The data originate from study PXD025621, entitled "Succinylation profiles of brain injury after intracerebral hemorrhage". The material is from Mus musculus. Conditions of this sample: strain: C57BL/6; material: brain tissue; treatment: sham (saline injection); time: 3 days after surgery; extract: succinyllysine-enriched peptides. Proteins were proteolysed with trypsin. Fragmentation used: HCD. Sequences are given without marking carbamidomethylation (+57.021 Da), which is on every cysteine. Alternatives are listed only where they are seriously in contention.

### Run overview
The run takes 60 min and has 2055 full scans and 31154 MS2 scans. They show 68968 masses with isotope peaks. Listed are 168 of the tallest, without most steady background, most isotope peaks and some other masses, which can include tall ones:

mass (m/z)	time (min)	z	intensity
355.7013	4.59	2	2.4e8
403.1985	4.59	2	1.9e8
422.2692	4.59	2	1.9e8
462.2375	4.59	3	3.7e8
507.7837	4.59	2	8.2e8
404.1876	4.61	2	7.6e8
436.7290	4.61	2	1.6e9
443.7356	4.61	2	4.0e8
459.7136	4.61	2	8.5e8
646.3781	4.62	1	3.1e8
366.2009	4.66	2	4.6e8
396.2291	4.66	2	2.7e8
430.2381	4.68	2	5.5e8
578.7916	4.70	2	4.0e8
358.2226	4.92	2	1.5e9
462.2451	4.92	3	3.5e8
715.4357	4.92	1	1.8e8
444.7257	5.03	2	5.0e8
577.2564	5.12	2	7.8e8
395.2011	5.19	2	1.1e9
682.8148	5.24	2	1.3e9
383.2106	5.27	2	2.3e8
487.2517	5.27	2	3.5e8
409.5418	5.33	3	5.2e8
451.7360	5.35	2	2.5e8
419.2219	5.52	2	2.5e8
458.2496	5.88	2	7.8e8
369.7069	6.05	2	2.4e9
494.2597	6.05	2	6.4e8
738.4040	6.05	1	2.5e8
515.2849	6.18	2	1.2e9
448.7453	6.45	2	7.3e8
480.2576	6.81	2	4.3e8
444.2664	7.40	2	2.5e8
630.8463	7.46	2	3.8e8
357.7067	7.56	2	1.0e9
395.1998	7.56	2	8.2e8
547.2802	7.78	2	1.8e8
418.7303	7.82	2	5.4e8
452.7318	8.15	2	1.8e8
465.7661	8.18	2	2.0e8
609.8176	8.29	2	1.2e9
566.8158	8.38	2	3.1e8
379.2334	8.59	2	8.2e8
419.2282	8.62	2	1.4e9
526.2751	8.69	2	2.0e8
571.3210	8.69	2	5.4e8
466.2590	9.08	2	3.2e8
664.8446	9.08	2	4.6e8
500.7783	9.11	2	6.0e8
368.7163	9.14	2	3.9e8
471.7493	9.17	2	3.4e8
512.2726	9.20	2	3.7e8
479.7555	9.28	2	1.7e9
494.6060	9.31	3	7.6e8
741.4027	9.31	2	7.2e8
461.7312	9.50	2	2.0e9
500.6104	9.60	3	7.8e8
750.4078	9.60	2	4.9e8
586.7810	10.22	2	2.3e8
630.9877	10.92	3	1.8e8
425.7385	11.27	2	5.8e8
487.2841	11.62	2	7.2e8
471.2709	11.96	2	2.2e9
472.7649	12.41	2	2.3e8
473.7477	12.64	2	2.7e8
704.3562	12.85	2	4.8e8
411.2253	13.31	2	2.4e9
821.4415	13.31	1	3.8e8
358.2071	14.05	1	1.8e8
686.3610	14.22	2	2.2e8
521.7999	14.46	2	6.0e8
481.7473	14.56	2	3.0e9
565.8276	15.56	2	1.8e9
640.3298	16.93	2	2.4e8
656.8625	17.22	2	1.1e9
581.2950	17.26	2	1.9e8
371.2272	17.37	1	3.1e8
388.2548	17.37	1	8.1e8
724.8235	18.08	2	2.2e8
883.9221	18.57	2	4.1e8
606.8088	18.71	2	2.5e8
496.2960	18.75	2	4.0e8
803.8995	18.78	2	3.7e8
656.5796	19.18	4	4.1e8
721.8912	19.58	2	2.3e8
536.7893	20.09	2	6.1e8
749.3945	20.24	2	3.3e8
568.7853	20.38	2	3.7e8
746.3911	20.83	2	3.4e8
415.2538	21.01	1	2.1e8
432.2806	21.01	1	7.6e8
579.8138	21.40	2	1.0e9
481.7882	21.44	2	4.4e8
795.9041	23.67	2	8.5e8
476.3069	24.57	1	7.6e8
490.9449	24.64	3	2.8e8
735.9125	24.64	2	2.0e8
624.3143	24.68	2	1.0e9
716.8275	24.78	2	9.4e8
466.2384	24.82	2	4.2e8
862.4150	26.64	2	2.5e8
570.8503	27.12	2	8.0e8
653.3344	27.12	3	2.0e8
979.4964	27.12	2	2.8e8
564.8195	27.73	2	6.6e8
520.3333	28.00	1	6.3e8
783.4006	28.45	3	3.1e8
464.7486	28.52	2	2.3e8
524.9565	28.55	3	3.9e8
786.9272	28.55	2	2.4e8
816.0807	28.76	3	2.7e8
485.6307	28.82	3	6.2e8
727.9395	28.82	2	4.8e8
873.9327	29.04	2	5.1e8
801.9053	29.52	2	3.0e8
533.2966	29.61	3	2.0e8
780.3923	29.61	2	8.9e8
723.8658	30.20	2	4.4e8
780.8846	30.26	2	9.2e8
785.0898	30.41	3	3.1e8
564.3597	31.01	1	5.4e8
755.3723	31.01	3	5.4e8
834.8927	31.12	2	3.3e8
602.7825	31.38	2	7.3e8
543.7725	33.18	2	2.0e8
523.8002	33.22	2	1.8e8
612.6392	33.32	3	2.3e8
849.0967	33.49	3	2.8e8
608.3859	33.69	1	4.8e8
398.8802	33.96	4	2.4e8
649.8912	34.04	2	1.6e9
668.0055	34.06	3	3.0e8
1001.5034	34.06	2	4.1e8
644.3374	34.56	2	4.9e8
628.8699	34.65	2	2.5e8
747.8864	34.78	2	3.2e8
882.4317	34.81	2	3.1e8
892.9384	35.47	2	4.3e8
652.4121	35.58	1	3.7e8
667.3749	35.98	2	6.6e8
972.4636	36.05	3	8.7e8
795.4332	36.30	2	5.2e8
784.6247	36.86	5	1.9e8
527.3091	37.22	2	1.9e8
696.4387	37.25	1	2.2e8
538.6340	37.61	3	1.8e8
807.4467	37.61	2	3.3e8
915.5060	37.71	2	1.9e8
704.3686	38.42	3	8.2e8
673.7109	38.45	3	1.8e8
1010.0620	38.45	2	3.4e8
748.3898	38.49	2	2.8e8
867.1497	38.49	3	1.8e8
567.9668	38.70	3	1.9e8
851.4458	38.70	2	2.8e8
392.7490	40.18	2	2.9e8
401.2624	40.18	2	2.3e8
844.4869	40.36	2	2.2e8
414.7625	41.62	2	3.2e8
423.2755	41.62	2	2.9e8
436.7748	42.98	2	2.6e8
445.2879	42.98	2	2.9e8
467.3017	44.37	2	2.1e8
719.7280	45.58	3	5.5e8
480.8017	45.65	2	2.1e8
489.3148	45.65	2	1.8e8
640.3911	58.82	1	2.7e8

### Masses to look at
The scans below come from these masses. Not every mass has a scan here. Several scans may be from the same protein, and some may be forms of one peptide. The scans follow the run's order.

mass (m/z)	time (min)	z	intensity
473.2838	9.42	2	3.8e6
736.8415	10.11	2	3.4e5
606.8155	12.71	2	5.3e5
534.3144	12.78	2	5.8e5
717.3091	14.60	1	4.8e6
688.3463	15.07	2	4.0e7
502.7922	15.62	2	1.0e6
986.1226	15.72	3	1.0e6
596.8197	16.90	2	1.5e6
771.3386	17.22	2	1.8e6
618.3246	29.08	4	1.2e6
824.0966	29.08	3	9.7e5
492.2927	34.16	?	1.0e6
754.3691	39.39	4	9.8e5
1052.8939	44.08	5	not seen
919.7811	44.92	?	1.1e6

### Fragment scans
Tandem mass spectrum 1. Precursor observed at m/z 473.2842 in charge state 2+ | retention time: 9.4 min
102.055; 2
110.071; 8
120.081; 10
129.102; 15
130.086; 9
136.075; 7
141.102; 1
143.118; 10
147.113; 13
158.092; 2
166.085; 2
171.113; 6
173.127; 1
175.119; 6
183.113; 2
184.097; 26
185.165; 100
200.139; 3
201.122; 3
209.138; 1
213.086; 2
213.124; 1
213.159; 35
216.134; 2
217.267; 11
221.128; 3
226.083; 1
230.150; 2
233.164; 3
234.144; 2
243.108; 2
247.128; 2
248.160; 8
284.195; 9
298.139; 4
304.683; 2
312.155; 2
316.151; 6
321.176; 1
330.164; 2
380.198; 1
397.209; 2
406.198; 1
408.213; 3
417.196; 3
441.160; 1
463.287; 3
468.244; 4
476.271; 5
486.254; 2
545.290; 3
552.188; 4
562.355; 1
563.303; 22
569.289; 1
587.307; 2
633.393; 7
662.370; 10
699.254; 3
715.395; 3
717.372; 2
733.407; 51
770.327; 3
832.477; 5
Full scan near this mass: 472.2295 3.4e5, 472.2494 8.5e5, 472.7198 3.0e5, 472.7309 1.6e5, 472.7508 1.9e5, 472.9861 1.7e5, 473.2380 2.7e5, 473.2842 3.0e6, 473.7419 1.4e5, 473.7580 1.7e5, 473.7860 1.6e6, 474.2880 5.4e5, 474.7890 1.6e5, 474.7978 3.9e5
Peptide call: LVAVSK[+100.0160]TK
ID confidence: highly likely
Annotated peaks: y1-18 at 129.102, y1-17 at 130.086, int. VA-28 at 143.118, y1 at 147.113, int. VA at 171.113, a2 at 185.165, b2 at 213.159, y2-18 at 230.150, y2 at 248.160, b3 at 284.195, int. SK[+100.0160]-18 at 298.139, int. K[+100.0160]T-18 at 312.155, int. SK[+100.0160] at 316.151, int. K[+100.0160]T at 330.164, int. SK[+100.0160]T at 417.196, y3 at 476.271, int. AVSK[+100.0160] at 486.254, y4-18 at 545.290, y4 at 563.303, y5 at 662.370, y6-18 at 715.395, y6 at 733.407, y7 at 832.477

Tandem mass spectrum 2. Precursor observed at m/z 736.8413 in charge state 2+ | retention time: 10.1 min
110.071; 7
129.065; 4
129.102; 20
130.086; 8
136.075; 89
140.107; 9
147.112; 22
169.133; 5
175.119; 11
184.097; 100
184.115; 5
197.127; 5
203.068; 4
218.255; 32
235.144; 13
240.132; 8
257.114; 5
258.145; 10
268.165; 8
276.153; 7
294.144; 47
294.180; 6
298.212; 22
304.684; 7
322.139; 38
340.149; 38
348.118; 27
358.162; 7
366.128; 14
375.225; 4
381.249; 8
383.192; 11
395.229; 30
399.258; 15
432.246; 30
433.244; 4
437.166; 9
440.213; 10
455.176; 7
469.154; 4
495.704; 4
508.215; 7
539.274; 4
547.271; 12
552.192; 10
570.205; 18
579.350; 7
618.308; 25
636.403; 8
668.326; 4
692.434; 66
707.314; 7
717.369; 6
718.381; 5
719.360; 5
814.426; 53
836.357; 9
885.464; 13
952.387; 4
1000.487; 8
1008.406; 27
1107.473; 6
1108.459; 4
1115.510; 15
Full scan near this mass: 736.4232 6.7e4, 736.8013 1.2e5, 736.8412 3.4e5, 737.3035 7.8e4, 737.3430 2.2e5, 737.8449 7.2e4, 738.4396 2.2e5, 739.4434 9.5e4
Peptide call: EK[+100.0160]DDAPVADGVEK
ID confidence: almost certain
Annotated peaks: y1-18 at 129.102, y1-17 at 130.086, y1 at 147.112, y2-18 at 258.145, int. APV at 268.165, y2 at 276.153, b2-18 at 340.149, b2 at 358.162, y3 at 375.225, int. DAPV at 383.192, y4 at 432.246, int. PVADG at 440.213, b3-18 at 455.176, y5 at 547.271, b4-18 at 570.205, y6 at 618.308, y7 at 717.369, y8 at 814.426, y9 at 885.464, y10 at 1000.487, y11 at 1115.510

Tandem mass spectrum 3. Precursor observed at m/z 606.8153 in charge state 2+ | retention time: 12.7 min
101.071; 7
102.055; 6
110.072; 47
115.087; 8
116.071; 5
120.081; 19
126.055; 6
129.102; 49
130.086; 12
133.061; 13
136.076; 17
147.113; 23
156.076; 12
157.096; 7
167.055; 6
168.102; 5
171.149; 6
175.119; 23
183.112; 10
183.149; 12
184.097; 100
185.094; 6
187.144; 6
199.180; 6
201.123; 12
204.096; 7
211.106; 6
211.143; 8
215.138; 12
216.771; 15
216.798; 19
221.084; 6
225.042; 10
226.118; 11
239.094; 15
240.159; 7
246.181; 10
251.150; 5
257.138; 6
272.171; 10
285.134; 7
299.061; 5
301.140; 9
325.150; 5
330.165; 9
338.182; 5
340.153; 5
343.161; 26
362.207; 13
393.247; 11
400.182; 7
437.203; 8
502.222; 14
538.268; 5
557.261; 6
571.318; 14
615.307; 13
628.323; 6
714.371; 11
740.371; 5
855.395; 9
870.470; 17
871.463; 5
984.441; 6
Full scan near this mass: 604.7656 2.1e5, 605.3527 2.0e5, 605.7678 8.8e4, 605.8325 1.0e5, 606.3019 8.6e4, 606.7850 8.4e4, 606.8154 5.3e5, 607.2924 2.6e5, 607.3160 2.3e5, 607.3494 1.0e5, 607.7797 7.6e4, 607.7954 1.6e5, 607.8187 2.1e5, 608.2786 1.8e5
Peptide call: no reliable match

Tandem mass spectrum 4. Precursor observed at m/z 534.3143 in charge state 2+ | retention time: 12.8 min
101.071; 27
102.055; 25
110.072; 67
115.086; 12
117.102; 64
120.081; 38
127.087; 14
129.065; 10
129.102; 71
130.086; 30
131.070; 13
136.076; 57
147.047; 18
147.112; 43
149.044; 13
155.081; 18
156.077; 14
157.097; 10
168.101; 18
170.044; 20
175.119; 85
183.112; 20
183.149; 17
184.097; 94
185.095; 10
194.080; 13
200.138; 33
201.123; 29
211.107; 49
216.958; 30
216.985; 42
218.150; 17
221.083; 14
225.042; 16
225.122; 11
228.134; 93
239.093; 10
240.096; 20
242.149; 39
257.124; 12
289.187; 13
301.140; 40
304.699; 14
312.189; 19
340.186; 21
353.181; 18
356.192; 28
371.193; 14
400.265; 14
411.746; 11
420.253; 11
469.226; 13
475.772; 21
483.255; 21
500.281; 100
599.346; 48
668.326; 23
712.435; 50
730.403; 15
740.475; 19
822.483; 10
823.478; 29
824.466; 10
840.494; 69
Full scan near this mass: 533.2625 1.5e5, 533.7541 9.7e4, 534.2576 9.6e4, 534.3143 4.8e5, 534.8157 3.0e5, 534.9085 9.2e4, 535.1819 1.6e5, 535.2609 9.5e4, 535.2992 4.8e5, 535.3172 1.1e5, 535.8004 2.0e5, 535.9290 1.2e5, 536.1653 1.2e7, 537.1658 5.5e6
Peptide call: VQQLVPK[+100.0160]R
ID confidence: highly likely
Annotated peaks: imm(Q) at 101.071, y1 at 175.119, a2 at 200.138, b2-17 at 211.107, b2 at 228.134, b3 at 356.192, y3-17 at 483.255, y3 at 500.281, y4 at 599.346, y5 at 712.435, y6 at 840.494

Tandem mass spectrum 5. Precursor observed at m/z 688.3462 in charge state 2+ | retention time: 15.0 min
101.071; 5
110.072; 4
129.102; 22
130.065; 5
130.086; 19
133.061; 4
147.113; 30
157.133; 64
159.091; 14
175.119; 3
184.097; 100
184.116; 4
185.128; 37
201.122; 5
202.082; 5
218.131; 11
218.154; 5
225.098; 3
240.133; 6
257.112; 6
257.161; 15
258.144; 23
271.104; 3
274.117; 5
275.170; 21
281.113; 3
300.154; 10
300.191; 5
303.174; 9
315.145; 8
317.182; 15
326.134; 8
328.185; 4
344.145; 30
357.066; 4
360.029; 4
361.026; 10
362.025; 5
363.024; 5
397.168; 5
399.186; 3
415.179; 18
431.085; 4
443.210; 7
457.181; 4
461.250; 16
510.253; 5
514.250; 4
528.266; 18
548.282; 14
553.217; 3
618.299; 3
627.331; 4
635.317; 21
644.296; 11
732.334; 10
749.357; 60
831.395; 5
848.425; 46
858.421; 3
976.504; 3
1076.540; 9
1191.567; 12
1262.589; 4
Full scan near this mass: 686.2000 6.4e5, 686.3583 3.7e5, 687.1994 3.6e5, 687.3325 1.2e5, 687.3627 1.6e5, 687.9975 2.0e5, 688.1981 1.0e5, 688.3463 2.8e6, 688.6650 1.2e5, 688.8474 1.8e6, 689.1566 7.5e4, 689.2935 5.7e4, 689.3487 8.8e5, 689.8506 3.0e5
Peptide call: LADK[+100.0160]VNSSWQK
ID confidence: almost certain
Annotated peaks: imm(Q) at 101.071, y1-18 at 129.102, y1-17 at 130.086, y1 at 147.113, a2 at 157.133, imm(W) at 159.091, b2 at 185.128, int. NS at 202.082, y2-18 at 257.161, y2-17 at 258.144, int. SW at 274.117, y2 at 275.170, b3 at 300.154, int. K[+100.0160]V-28 at 300.191, int. WQ at 315.145, int. K[+100.0160]V at 328.185, int. DK[+100.0160] at 344.145, int. ADK[+100.0160] at 415.179, int. DK[+100.0160]V at 443.210, y3 at 461.250, b4-18 at 510.253, int. ADK[+100.0160]V at 514.250, b4 at 528.266, y4 at 548.282, b5 at 627.331, y5 at 635.317, y6-17 at 732.334, y6 at 749.357, y7-17 at 831.395, y7 at 848.425, y8 at 1076.540, y9 at 1191.567, y10 at 1262.589

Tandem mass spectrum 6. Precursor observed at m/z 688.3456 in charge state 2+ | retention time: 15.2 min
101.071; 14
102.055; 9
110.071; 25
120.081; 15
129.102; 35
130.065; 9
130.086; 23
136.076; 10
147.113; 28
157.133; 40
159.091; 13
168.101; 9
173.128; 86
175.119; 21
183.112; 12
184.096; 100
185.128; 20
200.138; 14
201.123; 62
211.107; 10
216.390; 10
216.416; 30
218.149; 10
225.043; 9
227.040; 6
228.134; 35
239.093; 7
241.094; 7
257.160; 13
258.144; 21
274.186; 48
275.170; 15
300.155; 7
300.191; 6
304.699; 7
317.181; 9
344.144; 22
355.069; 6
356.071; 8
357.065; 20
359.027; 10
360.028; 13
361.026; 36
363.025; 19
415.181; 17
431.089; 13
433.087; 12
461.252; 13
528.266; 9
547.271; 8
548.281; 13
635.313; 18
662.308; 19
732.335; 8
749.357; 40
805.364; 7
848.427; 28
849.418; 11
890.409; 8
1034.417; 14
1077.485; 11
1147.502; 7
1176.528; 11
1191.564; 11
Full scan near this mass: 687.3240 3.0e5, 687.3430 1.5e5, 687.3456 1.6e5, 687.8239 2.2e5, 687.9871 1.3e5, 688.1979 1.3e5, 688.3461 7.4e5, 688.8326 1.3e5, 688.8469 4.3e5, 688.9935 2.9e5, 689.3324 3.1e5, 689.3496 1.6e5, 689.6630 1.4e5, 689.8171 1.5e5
The same precursor as scan 5 and at about the same time. Recurring here: scan 5's y1, y2, y3, y4, y5, y6, y7 and y9.
Peptide call: LADK[+100.0160]VNSSWQK
ID confidence: almost certain
Annotated peaks: imm(Q) at 101.071, y1-18 at 129.102, y1-17 at 130.086, y1 at 147.113, a2 at 157.133, imm(W) at 159.091, b2 at 185.128, y2-18 at 257.160, y2-17 at 258.144, y2 at 275.170, b3 at 300.155, int. ADK[+100.0160] at 415.181, y3 at 461.252, b4 at 528.266, y4 at 548.281, y5 at 635.313, y6-17 at 732.335, y6 at 749.357, y7 at 848.427, y9 at 1191.564

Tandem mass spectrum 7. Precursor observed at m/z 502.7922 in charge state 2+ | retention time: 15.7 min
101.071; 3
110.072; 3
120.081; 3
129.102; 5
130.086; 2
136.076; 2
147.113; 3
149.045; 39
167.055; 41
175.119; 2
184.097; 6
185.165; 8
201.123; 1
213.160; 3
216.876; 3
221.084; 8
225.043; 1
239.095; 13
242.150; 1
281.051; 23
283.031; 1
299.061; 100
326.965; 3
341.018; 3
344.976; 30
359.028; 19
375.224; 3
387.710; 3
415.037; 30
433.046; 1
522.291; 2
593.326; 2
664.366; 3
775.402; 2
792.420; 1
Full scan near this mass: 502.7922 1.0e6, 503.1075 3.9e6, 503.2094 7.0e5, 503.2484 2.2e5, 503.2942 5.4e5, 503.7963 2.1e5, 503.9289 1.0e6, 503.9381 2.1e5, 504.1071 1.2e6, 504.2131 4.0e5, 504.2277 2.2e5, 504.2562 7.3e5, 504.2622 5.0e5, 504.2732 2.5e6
Peptide call: VLQAAFK[+100.0160]K
ID confidence: highly likely
Annotated peaks: imm(Q) at 101.071, imm(F) at 120.081, y1-18 at 129.102, y1-17 at 130.086, y1 at 147.113, a2 at 185.165, b2 at 213.160, y2 at 375.224, y3 at 522.291, y4 at 593.326, y5 at 664.366, y6-17 at 775.402, y6 at 792.420

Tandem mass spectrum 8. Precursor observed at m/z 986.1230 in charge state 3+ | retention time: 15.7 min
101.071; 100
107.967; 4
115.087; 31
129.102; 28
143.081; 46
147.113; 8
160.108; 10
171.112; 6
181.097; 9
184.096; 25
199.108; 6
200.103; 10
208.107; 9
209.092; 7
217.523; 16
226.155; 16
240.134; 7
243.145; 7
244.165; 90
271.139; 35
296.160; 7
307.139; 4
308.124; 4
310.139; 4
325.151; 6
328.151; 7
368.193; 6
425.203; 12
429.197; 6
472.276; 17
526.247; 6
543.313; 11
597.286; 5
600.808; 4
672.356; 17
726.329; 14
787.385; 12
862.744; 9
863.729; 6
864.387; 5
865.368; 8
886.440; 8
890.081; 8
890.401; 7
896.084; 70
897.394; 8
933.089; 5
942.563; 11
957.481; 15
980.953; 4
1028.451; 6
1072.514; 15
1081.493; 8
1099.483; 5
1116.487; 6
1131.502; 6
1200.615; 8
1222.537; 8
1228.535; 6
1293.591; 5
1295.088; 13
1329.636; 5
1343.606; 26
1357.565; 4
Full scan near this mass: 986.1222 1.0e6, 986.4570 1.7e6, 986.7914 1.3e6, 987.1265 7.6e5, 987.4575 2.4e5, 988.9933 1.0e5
Peptide call: AAQPPTETAESSQAEEEKDAVDEAK[+100.0160]PK
ID confidence: almost certain
Annotated peaks: imm(Q) at 101.071, a2 at 115.087, y1-18 at 129.102, b2 at 143.081, y1 at 147.113, int. AV at 171.112, int. PT-18 at 181.097, int. PT at 199.108, int. AQ at 200.103, y2-18 at 226.155, a3 at 243.145, y2 at 244.165, b3 at 271.139, int. PPT at 296.160, int. PTE-18 at 310.139, int. PTE at 328.151, b4 at 368.193, int. PPTE at 425.203, int. EAK[+100.0160] at 429.197, y3 at 472.276, int. EAK[+100.0160]P at 526.247, y4 at 543.313, int. PPTETA at 597.286, y10(2+) at 600.808, y5 at 672.356, y6 at 787.385, y7 at 886.440, y8 at 957.481, y17(2+) at 980.953, y9 at 1072.514, y20(2+) at 1131.502, y10 at 1200.615, y23(2+) at 1295.088, y11 at 1329.636, y24(2+) at 1343.606

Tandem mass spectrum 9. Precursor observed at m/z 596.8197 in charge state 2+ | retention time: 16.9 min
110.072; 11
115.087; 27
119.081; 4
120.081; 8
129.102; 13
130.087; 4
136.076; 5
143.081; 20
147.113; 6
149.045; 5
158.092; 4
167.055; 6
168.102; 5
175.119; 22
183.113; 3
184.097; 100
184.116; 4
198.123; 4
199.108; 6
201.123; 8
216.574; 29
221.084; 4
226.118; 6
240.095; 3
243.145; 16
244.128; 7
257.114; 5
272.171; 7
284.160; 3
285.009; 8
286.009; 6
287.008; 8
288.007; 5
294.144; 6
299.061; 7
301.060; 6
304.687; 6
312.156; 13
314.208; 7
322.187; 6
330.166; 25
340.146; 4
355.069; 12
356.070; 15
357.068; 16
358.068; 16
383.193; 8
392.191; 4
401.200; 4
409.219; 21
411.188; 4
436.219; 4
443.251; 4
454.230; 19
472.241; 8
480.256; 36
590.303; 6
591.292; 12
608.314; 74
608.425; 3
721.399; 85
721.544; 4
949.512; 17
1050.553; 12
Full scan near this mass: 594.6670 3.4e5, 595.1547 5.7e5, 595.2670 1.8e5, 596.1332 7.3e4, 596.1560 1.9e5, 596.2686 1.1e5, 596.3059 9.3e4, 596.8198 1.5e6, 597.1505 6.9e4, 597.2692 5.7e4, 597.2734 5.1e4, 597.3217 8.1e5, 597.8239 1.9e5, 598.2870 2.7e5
Peptide call: AATK[+100.0160]IQASFR
ID confidence: almost certain
Annotated peaks: a2 at 115.087, imm(F) at 120.081, b2 at 143.081, y1-17 at 158.092, y1 at 175.119, b3-18 at 226.118, b3 at 244.128, b5-18(2+) at 284.160, int. TK[+100.0160]-18 at 312.156, y2 at 322.187, int. TK[+100.0160] at 330.166, int. ATK[+100.0160]-18 at 383.193, y3-17 at 392.191, int. ATK[+100.0160] at 401.200, y3 at 409.219, int. TK[+100.0160]I at 443.251, b4-18 at 454.230, b4 at 472.241, y4 at 480.256, y5-18 at 590.303, y5-17 at 591.292, y5 at 608.314, y6 at 721.399, y7 at 949.512, y8 at 1050.553

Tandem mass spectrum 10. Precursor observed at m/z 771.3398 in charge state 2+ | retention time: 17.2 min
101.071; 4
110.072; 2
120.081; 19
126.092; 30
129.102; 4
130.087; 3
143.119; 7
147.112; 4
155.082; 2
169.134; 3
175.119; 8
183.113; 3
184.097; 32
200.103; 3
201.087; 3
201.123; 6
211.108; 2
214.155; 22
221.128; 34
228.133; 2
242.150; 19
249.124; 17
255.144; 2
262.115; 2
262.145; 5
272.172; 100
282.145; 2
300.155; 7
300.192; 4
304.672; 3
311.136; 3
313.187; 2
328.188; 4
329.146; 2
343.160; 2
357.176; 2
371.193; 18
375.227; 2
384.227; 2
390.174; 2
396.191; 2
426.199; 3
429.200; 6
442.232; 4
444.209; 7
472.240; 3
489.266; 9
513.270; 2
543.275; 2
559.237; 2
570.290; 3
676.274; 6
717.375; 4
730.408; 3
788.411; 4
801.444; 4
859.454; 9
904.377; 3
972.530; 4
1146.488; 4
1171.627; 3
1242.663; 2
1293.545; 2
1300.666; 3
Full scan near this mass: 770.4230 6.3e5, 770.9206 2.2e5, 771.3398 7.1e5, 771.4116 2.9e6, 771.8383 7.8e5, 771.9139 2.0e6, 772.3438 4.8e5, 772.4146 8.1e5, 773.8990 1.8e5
Peptide call: TFFNQK[+100.0160]CEDPR
ID confidence: almost certain
Annotated peaks: imm(Q) at 101.071, imm(F) at 120.081, y1 at 175.119, a2 at 221.128, b2 at 249.124, y2-17 at 255.144, y2 at 272.172, int. QK[+100.0160] at 357.176, int. FNQ at 390.174, b3 at 396.191, y5 at 676.274, y6 at 904.377, y8 at 1146.488, y9 at 1293.545

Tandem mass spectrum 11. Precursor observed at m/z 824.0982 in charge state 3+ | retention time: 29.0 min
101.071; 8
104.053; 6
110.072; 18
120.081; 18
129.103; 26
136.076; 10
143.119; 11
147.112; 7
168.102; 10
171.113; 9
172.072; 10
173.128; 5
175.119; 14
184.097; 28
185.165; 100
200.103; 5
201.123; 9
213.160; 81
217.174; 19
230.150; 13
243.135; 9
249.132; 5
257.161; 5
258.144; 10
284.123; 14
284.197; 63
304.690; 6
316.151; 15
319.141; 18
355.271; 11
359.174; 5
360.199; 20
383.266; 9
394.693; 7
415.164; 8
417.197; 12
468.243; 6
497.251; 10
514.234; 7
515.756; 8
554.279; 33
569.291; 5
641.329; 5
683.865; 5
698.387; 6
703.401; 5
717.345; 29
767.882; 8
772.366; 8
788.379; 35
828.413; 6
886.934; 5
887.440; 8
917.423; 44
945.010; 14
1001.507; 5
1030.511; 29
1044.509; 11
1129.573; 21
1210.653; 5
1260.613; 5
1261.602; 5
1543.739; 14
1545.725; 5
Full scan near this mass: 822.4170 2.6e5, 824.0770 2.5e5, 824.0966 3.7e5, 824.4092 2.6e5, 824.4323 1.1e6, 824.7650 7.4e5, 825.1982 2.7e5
Peptide call: LVAVSK[+100.0160]TKPADMVIEAYGHGQR
ID confidence: highly likely
Annotated peaks: imm(Q) at 101.071, imm(M) at 104.053, imm(H) at 110.072, imm(Y) at 136.076, int. VA-28 at 143.119, int. VA at 171.113, y1 at 175.119, a2 at 185.165, b2 at 213.160, int. TK at 230.150, int. IE at 243.135, y4(2+) at 249.132, int. AVS at 258.144, int. PAD at 284.123, b3 at 284.197, int. SK[+100.0160] at 316.151, a4 at 355.271, y6(2+) at 359.174, y3 at 360.199, b4 at 383.266, y7(2+) at 394.693, int. PADM at 415.164, int. SK[+100.0160]T at 417.197, y4 at 497.251, int. PADMV at 514.234, y9(2+) at 515.756, y5 at 554.279, y6 at 717.345, y14(2+) at 772.366, y7 at 788.379, y16(2+) at 886.934, y16(2+) M+1 at 887.440, y8 at 917.423, y9 at 1030.511, y18(2+) at 1044.509, y10 at 1129.573, b11 at 1210.653, y11 at 1260.613, y14 at 1543.739

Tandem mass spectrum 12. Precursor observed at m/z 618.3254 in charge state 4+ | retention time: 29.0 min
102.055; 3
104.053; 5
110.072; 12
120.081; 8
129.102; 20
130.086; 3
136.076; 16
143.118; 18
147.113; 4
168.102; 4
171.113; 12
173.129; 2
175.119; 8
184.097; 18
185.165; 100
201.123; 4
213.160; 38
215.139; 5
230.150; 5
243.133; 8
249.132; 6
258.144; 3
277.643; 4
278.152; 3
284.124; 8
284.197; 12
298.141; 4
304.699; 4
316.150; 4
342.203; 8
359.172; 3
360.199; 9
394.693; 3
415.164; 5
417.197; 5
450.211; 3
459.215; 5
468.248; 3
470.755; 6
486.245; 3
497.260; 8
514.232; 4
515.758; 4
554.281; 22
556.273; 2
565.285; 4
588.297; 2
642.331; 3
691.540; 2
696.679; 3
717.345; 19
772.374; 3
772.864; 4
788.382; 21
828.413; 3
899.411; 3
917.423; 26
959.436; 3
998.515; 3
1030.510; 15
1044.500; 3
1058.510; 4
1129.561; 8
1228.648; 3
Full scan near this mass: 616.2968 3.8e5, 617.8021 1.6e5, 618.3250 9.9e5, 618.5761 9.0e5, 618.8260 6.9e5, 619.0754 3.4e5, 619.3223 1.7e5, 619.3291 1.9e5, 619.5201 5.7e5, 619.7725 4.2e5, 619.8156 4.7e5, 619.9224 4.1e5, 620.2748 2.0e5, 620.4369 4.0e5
Same neutral mass as scan 11, in a different charge state and at about the same time. Shared peaks include scan 11's y7, y7(2+), y8, y9, y9(2+), y10, y14(2+) and y18(2+).
Peptide call: LVAVSK[+100.0160]TKPADMVIEAYGHGQR
ID confidence: more likely than not
Next best: LVAVSKTK[+100.0160]PADMVIEAYGHGQR (less likely)
Same sequence; the site is what is uncertain.
Annotated peaks (top candidate): imm(E) at 102.055, imm(M) at 104.053, imm(H) at 110.072, imm(Y) at 136.076, int. VA-28 at 143.118, int. VA at 171.113, y1 at 175.119, a2 at 185.165, b2 at 213.160, int. IE-28 at 215.139, int. TK at 230.150, int. IE at 243.133, y4(2+) at 249.132, int. AVS at 258.144, y5(2+) at 277.643, int. PAD at 284.124, b3 at 284.197, int. SK[+100.0160]-18 at 298.141, int. SK[+100.0160] at 316.150, b9(3+) at 342.203, y6(2+) at 359.172, y3 at 360.199, y7(2+) at 394.693, int. PADM at 415.164, int. SK[+100.0160]T at 417.197, y8-18(2+) at 450.211, y8(2+) at 459.215, y4 at 497.260, int. PADMV at 514.232, y9(2+) at 515.758, y5 at 554.281, y10(2+) at 565.285, y18(3+) at 696.679, y6 at 717.345, y14(2+) at 772.374, y7 at 788.382, y8-18 at 899.411, y8 at 917.423, y9 at 1030.510, y18(2+) at 1044.500, y10 at 1129.561

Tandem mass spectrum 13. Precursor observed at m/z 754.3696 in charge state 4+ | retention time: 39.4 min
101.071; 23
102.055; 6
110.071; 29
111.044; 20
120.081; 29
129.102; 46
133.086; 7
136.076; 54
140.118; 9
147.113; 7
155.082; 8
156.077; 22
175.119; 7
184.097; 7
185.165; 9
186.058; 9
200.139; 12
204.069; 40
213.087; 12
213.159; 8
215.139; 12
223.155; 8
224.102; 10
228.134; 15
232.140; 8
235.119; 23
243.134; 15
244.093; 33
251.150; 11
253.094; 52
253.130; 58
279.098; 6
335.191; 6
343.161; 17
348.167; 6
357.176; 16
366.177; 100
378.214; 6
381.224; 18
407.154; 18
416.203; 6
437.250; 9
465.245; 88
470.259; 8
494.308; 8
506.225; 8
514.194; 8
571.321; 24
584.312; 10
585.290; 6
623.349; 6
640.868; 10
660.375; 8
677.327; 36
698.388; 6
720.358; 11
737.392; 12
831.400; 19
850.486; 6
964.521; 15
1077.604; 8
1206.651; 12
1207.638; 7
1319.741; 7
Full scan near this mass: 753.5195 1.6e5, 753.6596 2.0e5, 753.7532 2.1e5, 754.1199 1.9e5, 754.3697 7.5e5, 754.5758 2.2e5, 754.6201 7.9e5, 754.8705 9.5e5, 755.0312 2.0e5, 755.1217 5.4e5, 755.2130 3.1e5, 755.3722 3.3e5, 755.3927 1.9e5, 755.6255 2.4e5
Peptide call: none found

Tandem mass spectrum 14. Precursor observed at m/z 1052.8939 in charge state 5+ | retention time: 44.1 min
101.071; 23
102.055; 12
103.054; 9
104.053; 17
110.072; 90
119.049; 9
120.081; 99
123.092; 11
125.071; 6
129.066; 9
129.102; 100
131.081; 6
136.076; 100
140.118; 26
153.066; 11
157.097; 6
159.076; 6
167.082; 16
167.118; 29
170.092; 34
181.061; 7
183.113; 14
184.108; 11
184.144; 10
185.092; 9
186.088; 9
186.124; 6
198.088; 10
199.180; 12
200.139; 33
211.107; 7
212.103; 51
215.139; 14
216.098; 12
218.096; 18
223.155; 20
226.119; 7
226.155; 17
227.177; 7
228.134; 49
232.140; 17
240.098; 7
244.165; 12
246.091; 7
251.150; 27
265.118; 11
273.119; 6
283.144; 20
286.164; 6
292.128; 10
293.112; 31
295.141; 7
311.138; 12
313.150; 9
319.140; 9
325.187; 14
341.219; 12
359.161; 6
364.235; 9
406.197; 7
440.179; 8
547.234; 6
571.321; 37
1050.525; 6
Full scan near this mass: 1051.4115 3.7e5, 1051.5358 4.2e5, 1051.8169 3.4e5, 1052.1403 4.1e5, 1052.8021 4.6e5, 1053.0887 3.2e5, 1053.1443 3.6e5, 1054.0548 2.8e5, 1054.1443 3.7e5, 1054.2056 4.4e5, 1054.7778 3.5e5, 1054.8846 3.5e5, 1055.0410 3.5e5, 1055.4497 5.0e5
Peptide call: none found

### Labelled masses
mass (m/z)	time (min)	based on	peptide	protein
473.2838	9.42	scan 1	LVAVSK[+100.0160]TK	Plpbp
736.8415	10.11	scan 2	EK[+100.0160]DDAPVADGVEK	Gap43
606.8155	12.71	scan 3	unlabelled	-
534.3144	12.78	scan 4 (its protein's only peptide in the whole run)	VQQLVPK[+100.0160]R	Actn4 (rests on one peptide)
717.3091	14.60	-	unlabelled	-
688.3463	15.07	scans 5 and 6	LADK[+100.0160]VNSSWQK	Plpbp
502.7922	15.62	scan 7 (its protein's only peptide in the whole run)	VLQAAFK[+100.0160]K	Mapre3 (rests on one peptide)
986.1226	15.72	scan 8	AAQPPTETAESSQAEEEKDAVDEAK[+100.0160]PK	Gap43
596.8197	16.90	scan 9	AATK[+100.0160]IQASFR	Gap43
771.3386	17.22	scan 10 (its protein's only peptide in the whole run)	TFFNQK[+100.0160]CEDPR	Uqcc1 (rests on one peptide)
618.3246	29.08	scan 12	LVAVSK[+100.0160]TKPADMVIEAYGHGQR (site uncertain)	Plpbp
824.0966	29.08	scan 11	LVAVSK[+100.0160]TKPADMVIEAYGHGQR	Plpbp
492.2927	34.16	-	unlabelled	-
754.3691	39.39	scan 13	unlabelled	-
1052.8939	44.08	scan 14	unlabelled	-
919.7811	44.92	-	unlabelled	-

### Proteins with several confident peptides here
- Scans 1, 5, 6, 11 and 12: 3 peptides of Pyridoxal phosphate homeostasis protein (Plpbp, Q9Z2Y8). These scans cover residues 42-63 and 122-132 of its 274 residues.
- Scans 2, 8 and 9: 3 peptides of Neuromodulin (Gap43, P06837). These scans cover residues 34-43, 68-80 and 182-208 of its 227 residues.